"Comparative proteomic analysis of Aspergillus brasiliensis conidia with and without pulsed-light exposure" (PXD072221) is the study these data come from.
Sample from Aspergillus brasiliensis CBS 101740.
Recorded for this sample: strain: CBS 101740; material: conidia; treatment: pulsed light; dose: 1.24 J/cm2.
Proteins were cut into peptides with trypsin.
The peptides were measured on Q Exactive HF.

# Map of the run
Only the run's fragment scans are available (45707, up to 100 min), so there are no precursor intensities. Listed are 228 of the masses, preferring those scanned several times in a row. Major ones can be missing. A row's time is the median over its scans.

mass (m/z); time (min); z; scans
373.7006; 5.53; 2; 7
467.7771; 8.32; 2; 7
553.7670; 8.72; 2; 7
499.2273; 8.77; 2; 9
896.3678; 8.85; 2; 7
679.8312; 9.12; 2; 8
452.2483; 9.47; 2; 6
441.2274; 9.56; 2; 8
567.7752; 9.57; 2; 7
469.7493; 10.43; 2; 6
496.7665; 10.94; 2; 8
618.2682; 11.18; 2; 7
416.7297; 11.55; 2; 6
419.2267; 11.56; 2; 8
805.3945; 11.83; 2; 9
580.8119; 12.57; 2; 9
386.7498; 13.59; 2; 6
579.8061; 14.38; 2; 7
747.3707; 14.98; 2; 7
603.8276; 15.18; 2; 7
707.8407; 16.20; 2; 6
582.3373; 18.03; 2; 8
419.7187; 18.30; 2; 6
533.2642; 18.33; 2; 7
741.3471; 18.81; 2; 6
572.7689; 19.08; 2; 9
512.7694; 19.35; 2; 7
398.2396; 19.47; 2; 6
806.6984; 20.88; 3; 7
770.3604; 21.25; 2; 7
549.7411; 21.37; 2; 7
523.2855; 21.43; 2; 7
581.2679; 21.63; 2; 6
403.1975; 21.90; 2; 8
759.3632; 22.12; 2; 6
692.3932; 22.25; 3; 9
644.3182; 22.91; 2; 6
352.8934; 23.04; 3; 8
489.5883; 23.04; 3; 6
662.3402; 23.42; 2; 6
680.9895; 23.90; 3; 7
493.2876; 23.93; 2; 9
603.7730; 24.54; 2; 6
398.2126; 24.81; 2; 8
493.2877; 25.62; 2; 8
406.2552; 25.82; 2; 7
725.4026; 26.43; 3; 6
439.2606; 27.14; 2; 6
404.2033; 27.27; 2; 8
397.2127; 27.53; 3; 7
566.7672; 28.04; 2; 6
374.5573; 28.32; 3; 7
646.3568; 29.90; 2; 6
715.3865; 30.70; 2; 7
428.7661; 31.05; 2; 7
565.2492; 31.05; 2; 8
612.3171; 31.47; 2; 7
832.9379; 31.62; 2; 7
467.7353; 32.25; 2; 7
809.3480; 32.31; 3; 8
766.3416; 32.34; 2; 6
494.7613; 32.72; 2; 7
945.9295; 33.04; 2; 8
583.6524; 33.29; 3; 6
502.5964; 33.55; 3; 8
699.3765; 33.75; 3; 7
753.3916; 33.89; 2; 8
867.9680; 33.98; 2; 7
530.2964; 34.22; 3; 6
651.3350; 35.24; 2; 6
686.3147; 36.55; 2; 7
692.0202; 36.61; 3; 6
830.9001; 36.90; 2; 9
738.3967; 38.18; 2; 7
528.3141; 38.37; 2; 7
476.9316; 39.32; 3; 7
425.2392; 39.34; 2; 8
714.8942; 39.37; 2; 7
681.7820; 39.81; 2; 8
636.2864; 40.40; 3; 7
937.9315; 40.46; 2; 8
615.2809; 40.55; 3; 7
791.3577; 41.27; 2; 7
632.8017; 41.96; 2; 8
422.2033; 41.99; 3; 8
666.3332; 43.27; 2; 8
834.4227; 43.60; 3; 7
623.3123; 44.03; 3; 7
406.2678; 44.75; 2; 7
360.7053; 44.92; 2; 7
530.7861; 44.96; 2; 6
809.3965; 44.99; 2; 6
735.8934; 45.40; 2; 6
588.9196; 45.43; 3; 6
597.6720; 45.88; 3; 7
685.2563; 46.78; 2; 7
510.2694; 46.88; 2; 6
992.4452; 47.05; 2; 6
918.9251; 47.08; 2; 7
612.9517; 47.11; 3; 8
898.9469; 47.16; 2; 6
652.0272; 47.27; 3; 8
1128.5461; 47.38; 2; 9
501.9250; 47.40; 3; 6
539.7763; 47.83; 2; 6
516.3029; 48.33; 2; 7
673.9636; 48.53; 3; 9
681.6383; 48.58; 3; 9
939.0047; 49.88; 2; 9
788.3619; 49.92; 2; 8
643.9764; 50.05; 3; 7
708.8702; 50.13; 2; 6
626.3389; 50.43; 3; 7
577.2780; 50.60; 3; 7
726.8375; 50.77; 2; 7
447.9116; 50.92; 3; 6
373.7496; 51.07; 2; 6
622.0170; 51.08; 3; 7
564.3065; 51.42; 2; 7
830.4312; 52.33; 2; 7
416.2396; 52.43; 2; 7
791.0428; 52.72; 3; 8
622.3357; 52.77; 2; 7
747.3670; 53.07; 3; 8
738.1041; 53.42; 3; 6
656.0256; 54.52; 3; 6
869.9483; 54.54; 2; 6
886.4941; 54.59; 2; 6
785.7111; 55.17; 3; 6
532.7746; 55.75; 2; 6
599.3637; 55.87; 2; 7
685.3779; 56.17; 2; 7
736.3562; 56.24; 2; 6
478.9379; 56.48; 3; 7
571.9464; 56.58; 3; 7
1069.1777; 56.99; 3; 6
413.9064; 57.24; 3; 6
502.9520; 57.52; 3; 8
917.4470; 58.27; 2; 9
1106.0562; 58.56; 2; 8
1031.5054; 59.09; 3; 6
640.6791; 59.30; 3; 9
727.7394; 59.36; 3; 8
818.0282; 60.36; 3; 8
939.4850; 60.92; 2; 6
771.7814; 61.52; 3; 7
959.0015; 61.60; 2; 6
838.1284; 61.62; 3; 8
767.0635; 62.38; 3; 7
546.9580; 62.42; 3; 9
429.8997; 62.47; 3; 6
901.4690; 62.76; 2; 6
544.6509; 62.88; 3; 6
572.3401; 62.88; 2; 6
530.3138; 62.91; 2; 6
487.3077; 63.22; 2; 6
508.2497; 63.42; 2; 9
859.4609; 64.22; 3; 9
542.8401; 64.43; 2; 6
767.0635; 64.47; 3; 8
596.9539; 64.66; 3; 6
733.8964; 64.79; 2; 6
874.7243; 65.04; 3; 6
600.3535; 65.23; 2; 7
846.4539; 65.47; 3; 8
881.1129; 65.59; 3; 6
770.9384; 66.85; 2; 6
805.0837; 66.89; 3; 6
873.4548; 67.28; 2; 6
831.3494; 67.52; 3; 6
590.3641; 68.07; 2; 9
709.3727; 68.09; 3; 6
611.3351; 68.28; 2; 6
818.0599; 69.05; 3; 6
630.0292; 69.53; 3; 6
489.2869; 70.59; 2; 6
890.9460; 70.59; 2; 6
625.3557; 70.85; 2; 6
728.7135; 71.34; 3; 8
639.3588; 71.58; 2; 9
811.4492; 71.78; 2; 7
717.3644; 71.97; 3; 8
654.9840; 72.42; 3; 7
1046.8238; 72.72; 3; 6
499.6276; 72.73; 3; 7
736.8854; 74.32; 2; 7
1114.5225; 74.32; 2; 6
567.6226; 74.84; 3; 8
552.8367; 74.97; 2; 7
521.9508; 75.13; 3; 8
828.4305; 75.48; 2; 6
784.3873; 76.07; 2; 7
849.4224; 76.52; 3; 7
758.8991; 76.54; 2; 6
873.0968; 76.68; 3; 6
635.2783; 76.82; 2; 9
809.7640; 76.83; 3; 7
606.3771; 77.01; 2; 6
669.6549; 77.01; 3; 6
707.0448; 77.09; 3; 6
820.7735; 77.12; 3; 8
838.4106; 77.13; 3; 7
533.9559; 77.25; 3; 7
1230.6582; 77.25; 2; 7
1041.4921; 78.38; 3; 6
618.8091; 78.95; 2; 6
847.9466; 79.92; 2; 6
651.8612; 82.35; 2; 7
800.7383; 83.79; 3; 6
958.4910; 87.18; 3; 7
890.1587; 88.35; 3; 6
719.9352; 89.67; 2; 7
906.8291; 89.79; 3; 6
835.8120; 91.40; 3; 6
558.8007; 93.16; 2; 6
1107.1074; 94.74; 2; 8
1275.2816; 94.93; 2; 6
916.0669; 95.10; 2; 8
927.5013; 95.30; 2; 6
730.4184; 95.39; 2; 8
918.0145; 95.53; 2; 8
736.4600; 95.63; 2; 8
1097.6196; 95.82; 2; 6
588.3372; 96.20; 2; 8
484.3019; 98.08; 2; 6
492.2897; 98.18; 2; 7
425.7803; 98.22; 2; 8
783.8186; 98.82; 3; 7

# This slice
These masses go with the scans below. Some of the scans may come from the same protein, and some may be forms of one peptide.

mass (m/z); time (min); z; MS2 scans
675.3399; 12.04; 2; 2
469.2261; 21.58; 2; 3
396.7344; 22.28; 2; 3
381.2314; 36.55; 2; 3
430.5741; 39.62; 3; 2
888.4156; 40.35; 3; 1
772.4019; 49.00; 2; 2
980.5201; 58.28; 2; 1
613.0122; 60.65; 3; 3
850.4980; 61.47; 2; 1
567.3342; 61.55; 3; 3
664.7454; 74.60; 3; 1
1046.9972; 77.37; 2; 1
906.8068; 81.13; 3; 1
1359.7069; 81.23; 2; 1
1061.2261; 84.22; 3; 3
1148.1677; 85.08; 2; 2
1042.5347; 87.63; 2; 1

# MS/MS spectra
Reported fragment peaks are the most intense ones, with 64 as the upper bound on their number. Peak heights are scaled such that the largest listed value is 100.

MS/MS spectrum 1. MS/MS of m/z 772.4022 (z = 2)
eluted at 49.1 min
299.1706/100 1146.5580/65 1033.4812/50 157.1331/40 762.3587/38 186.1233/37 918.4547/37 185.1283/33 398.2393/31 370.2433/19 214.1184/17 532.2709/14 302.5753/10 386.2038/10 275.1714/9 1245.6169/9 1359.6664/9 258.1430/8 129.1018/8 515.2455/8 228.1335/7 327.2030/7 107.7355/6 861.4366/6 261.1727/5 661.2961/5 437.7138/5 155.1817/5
Annotated peaks:
299.17  b3
1146.56  y10
1033.48  y9
157.13  a2
762.36  y6
186.12  internal NV-CO
918.45  y8
185.13  b2
398.24  b4
370.24  a4
214.12  internal NV
532.27  y4
386.20  y3-H2O
275.17  y2
1245.62  y11
1359.67  y12
258.14  y2-NH3
129.10  y1-H2O
515.25  y4-NH3
228.13  internal IN
327.20  internal INV
861.44  y7
Proposed sequence: AINVLDGVTEQEQK (near certain, 99%)

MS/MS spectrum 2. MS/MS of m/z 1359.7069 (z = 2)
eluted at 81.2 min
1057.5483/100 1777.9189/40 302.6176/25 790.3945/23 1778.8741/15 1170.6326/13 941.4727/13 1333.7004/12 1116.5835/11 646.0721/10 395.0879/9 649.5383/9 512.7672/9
Annotated peaks:
1057.55  y11
1777.92  y17
790.39  y8
1170.63  y12
941.47  b10
1333.70  y13
Proposed sequence: AAQGQSGIVEPTFVYLPGIAGGEEISK (toss-up, 60%)

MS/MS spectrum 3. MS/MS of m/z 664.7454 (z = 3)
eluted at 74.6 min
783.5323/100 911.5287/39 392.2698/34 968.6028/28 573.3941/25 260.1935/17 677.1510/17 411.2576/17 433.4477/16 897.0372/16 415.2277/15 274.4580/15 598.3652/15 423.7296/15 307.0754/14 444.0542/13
Annotated peaks:
783.53  y7
911.53  b11
392.27  y7(2+)
968.60  y9
573.39  y5
260.19  y2
411.26  internal PLSL
598.37  y12(2+)
Proposed sequence: VKAAVLGASGGIGQPLSLLLK (very likely, 90%)

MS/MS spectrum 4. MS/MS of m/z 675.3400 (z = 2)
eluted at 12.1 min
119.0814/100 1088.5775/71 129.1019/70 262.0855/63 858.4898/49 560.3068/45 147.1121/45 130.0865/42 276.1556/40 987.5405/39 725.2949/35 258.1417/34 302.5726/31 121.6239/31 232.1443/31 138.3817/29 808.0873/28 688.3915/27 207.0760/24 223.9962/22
Annotated peaks:
1088.58  y10
129.10  y1-H2O
262.09  b2
858.49  y8
560.31  y5
147.11  y1
130.09  y1-NH3
276.16  y2
987.54  y9
258.14  y2-H2O
688.39  y6
Proposed sequence: TC(cam)TEGLKGNIEK (near certain, 99%)

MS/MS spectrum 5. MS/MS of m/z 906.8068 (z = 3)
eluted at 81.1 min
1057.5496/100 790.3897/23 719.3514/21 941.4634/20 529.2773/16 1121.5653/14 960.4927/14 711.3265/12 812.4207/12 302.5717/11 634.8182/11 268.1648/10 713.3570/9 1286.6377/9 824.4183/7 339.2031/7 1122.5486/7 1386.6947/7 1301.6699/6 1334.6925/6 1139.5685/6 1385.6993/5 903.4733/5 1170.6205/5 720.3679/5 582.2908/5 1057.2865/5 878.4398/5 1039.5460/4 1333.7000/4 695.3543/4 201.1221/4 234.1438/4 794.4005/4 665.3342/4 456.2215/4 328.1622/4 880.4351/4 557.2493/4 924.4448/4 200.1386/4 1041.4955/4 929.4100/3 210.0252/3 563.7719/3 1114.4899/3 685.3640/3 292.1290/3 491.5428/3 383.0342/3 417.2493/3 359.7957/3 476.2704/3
Annotated peaks:
1057.55  y11
790.39  y8
719.35  y7
941.46  b10
529.28  y11(2+)
1121.57  b12-H2O
960.49  y10
812.42  b9
268.16  internal LPG
713.36  b8
1286.64  b13
339.20  internal PGIA
1122.55  b12-NH3
1386.69  b14 M+1
1334.69  y13 M+1
1139.57  b12
1385.70  b14
903.47  y9
1170.62  y12
1039.55  y11-H2O
1333.70  y13
695.35  b8-H2O
201.12  internal IS
234.14  y2
794.40  b9-H2O
456.22  b5
328.16  b4
924.44  b10-NH3
685.36  a8
476.27  y4
Proposed sequence: AAQGQSGIVEPTFVYLPGIAGGEEISK (near certain, 99%)

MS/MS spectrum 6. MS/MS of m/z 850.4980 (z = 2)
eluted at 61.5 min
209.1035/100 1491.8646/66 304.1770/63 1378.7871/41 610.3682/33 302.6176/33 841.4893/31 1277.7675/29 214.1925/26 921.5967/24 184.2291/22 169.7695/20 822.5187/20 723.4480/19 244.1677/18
Annotated peaks:
209.10  b2
1491.86  y15
304.18  b3-H2O
1378.79  y14
610.37  y6
841.49  parent-H2O(2+)
1277.77  y13
921.60  y9
822.52  y8
723.45  y7
Proposed sequence: HALTGADIVVIPAGIPR (very likely, 90%)

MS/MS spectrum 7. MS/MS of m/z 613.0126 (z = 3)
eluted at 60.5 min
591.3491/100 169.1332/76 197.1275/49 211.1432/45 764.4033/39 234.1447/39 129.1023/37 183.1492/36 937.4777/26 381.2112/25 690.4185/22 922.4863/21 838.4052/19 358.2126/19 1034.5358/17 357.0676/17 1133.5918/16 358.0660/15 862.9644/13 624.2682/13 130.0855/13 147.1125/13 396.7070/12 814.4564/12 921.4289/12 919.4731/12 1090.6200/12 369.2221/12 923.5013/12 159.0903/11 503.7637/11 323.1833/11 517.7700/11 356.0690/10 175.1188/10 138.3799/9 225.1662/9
Annotated peaks:
591.35  y5
169.13  internal PV-CO
197.13  internal PV
211.14  b2
764.40  y15(2+)
234.14  y2
129.10  y1-H2O
183.15  a2
381.21  y3
690.42  y6
358.21  internal PLF
1034.54  b11
130.09  y1-NH3
147.11  y1
1090.62  y10
517.77  b11(2+)
Proposed sequence: IPVVGGHSGETIVPLFSK (near certain, 99%)

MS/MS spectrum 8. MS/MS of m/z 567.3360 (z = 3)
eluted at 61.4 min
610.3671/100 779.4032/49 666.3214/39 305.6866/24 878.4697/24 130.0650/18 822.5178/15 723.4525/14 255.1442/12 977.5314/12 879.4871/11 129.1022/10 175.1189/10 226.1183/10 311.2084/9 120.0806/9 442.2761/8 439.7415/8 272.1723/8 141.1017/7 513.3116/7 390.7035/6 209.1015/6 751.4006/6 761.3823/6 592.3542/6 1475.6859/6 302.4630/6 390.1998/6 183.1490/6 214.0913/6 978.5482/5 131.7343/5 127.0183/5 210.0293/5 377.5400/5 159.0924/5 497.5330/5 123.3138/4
Same neutral mass as scan 6, at another charge and at about the same time. Shared peaks include that scan's b2, y6, y7 and y8.
Annotated peaks:
610.37  y6
779.40  b8
666.32  b7
305.69  y6(2+)
878.47  b9
822.52  y8
723.45  y7
255.14  y2-NH3
977.53  b10
175.12  y1
226.12  internal PAG
442.28  y4
439.74  b9(2+)
272.17  y2
513.31  y5
209.10  b2
761.38  b8-H2O
390.20  b8(2+)
Proposed sequence: HALTGADIVVIPAGIPR (near certain, 99%)

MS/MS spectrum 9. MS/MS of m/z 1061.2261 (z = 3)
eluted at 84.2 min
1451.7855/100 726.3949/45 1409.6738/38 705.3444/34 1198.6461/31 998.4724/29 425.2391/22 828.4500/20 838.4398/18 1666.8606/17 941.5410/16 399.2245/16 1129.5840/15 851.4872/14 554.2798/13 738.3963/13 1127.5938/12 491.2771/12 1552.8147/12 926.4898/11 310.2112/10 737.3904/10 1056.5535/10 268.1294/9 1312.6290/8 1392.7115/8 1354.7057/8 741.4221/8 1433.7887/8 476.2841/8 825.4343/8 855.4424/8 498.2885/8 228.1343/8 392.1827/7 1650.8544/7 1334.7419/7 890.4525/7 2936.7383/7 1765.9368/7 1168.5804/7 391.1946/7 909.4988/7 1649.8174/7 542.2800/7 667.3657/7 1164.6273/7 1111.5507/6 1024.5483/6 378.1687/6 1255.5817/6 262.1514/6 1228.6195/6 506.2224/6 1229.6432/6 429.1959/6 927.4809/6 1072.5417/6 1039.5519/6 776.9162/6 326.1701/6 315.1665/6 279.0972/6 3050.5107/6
Annotated peaks:
1451.79  y15
726.39  y15(2+)
1198.65  y12
425.24  internal PLVD
828.45  y8
1666.86  y17
941.54  y9
399.22  b4
554.28  internal PLVDE
1127.59  y11
491.28  y5
1552.81  y16
926.49  b9
310.21  internal PLV
1056.55  y10
268.13  b3-H2O
1354.71  y14
741.42  y7
1433.79  y15-H2O
825.43  y17-NH3(2+)
855.44  b8
498.29  b5
228.13  internal GVA
392.18  internal LYD
1765.94  y18
1649.82  y17-NH3
667.37  internal PLVDEL
429.20  internal DELA
1039.55  b10
776.92  y16(2+)
315.17  internal VNT
279.10  internal YD
Proposed sequence: TSPLVDELALYDVVNTPGVAADLSHISSVAK (near certain, 99%)

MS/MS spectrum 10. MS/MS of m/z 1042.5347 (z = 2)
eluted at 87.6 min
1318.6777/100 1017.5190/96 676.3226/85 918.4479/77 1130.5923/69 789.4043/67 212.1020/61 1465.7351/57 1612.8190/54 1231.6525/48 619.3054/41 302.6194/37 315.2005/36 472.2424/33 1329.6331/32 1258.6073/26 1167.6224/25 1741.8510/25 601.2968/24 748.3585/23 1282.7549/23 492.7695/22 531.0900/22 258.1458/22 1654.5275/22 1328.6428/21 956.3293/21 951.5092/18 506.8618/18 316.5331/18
Annotated peaks:
1318.68  y13
1017.52  y10
676.32  y7
918.45  y9
1130.59  y11
789.40  y8
212.10  b3-H2O
1465.74  b14
1612.82  y15
1231.65  y12
619.31  b6
472.24  b5
1741.85  y16
601.30  b6-H2O
748.36  b7-H2O
258.15  y2-H2O
Proposed sequence: ATGLEFFSTLVELGTNGAEK (near certain, 99%)

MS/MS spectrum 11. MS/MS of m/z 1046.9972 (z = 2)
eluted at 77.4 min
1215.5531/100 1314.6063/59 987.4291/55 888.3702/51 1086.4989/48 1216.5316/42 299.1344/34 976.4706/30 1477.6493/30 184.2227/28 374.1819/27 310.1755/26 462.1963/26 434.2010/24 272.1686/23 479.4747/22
Annotated peaks:
1215.55  y10
1314.61  y11
987.43  y8
888.37  y7
1086.50  y9
299.13  internal PSN
1477.65  y12
462.20  internal PSNY
272.17  y2
Proposed sequence: GLFPSNYVEVVEDDEQPR (very likely, 90%)

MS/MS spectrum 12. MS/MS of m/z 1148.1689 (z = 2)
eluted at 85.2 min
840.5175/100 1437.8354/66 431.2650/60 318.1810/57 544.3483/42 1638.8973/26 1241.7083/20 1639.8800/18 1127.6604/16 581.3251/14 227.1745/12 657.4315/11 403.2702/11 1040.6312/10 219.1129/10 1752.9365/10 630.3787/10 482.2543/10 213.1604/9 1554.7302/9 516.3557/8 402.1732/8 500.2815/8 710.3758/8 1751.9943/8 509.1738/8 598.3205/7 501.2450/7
Annotated peaks:
840.52  y8
1437.84  y14
431.27  b4
318.18  b3
544.35  b5
1638.90  y16
1241.71  y12
1127.66  y11
581.33  internal PIAAEV
227.17  internal LI
657.43  b6
403.27  a4
1040.63  y10
219.11  b2
630.38  y6
213.16  internal VL
516.36  a5
1751.99  y17
598.32  internal PVNSTV
Proposed sequence: AFVLIISNPVNSTVPIAAEVLK (near certain, 99%)

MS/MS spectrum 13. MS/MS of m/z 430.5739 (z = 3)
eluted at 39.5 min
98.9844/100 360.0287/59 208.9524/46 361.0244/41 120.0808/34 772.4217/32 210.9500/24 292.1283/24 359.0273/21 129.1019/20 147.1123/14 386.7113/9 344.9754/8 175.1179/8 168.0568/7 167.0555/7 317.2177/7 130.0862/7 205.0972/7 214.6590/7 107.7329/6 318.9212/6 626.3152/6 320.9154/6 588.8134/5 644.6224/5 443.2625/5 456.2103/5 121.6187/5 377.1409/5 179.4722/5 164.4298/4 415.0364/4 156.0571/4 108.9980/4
Annotated peaks:
120.08  imm(F)
772.42  y7
292.13  internal SGF
129.10  y1-H2O
147.11  y1
386.71  y7(2+)
317.22  y3
130.09  y1-NH3
626.32  internal PKDDGL
588.81  y11(2+)
443.26  y8(2+)
456.21  internal PKDD
Proposed sequence: ISGFLPKDDGLK (very likely, 90%)

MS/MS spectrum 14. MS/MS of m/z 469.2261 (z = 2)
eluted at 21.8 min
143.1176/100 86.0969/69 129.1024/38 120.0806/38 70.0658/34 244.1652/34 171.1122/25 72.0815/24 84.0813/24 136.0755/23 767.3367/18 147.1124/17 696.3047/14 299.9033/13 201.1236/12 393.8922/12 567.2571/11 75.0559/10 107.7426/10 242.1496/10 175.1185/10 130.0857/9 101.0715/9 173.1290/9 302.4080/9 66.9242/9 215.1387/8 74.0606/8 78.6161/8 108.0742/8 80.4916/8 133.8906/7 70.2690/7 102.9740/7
Annotated peaks:
143.12  a2
86.10  imm(L/I)
129.10  y1-H2O
70.07  imm(P)
244.17  y2
171.11  b2
84.08  imm(K-NH3)
136.08  imm(Y)
767.34  y6
147.11  y1
696.30  y5
567.26  y4
242.15  b3
130.09  y1-NH3
Proposed sequence: GIAEYC(cam)PK (near certain, 99%)

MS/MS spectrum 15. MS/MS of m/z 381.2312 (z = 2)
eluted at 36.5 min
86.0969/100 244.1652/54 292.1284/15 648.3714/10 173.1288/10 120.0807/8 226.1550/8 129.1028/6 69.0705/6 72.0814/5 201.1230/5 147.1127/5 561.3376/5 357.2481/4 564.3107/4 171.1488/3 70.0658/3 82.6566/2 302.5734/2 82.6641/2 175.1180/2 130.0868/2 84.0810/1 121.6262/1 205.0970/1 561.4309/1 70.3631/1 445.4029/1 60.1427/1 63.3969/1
Annotated peaks:
86.10  imm(L/I)
244.17  y2
292.13  internal SGF
648.37  y6
173.13  a2
120.08  imm(F)
226.16  y2-H2O
129.10  y1-H2O
201.12  b2
147.11  y1
561.34  y5
357.25  y3
70.07  imm(P)
130.09  y1-NH3
84.08  imm(K-NH3)
205.10  internal GF
Proposed sequence: ISGFLPK (near certain, 99%)

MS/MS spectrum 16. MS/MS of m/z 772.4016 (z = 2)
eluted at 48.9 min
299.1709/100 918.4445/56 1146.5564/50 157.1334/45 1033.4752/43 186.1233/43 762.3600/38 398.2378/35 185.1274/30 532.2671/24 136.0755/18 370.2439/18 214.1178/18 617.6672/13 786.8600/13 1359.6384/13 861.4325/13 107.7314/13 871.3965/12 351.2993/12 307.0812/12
Same precursor as scan 1 and at about the same time. The peaks in common include that scan's b3, b4, y4, y6, y7, y8, y9 and y10.
Annotated peaks:
299.17  b3
918.44  y8
1146.56  y10
157.13  a2
1033.48  y9
186.12  internal NV-CO
762.36  y6
398.24  b4
185.13  b2
532.27  y4
370.24  a4
214.12  internal NV
861.43  y7
Proposed sequence: AINVLDGVTEQEQK (near certain, 99%)

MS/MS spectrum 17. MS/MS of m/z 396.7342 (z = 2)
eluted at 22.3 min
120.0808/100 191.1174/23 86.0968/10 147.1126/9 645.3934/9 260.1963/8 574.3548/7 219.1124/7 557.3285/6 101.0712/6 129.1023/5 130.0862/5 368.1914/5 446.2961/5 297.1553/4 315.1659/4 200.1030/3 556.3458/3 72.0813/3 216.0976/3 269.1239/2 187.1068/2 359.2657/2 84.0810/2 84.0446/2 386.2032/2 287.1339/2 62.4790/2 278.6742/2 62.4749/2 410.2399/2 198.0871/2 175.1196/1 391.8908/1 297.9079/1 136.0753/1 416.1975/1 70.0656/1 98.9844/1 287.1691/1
Annotated peaks:
120.08  imm(F)
191.12  a2
86.10  imm(L/I)
147.11  y1
645.39  y6
260.20  y2
574.35  y5
219.11  b2
557.33  y5-NH3
101.07  imm(Q)
129.10  y1-H2O
130.09  y1-NH3
446.30  y4
297.16  internal QSV-H2O
315.17  internal QSV
200.10  internal AQ
556.35  y5-H2O
72.08  imm(V)
216.10  internal QS
269.12  internal AQS-H2O
187.11  internal SV
359.27  y3
84.08  imm(K-NH3)
84.04  imm(Q-NH3)
386.20  internal AQSV
287.13  internal AQS
278.67  y5-H2O(2+)
198.09  internal QS-H2O
Proposed sequence: FAQSVIK (near certain, 99%)

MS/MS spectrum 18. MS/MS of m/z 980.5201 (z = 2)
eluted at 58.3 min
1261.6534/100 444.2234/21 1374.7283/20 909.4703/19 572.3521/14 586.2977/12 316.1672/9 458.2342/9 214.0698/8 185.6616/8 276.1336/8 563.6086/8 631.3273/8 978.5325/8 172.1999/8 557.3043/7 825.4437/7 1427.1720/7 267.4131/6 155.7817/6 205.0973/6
Annotated peaks:
1261.65  y11
444.22  internal PAFQ
1374.73  y12
909.47  y16(2+)
572.35  y5
586.30  b6
458.23  b5
276.13  internal FQ
631.33  y11(2+)
978.53  y8
557.30  internal PAFQI
825.44  y14(2+)
Proposed sequence: AAPAFQIPADKYDALVNR (very likely, 90%)

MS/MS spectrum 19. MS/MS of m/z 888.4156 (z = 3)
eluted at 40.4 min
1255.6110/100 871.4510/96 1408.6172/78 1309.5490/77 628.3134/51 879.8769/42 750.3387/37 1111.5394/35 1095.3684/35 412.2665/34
Annotated peaks:
1255.61  y13
871.45  y9
1408.62  b12
1309.55  b11
628.31  y13(2+)
Proposed sequence: ITTAYREDDDEVPASEPEVVGEGGK (toss-up, 60%)

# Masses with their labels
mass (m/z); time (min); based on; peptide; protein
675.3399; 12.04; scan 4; TC(cam)TEGLKGNIEK; malate dehydrogenase (A0A1L9UC22)
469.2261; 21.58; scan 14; GIAEYC(cam)PK; malate dehydrogenase (A0A1L9UC22)
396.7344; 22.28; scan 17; FAQSVIK; malate dehydrogenase (A0A1L9UC22)
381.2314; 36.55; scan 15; ISGFLPK; malate dehydrogenase (A0A1L9UC22)
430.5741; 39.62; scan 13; ISGFLPKDDGLK; malate dehydrogenase (A0A1L9UC22)
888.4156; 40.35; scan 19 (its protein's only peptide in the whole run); ITTAYREDDDEVPASEPEVVGEGGK (uncertain); Mannose-1-phosphate guanyltransferase (A0A1L9UN99), if the peptide is right (rests on one peptide)
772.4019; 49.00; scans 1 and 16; AINVLDGVTEQEQK; malate dehydrogenase (A0A1L9UC22)
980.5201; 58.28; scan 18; AAPAFQIPADKYDALVNR; malate dehydrogenase (A0A1L9UC22)
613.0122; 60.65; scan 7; IPVVGGHSGETIVPLFSK; malate dehydrogenase (A0A1L9UC22)
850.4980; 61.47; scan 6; HALTGADIVVIPAGIPR; malate dehydrogenase (A0A1L9UC22)
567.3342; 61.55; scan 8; HALTGADIVVIPAGIPR; malate dehydrogenase (A0A1L9UC22)
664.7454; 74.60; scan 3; VKAAVLGASGGIGQPLSLLLK; malate dehydrogenase (A0A1L9UC22)
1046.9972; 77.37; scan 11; GLFPSNYVEVVEDDEQPR; Actin binding protein (A0A1L9U2R1)
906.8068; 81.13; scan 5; AAQGQSGIVEPTFVYLPGIAGGEEISK; malate dehydrogenase (A0A1L9UC22)
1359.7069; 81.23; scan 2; AAQGQSGIVEPTFVYLPGIAGGEEISK (uncertain); malate dehydrogenase (A0A1L9UC22), if the peptide is right
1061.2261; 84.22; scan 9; TSPLVDELALYDVVNTPGVAADLSHISSVAK; malate dehydrogenase (A0A1L9UC22)
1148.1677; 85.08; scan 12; AFVLIISNPVNSTVPIAAEVLK; malate dehydrogenase (A0A1L9UC22)
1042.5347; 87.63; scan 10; ATGLEFFSTLVELGTNGAEK; malate dehydrogenase (A0A1L9UC22)

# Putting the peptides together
- Scans 1, 3, 4, 5, 6, 7, 8, 9, 10, 12, 13, 14, 15, 16, 17 and 18: 14 peptides of malate dehydrogenase (ASPBRDRAFT_67945, A0A1L9UC22). These scans cover residues 2-82, 105-134, 173-208, 237-304 and 308-319 of its 330 residues. Scan 2 may belong here too.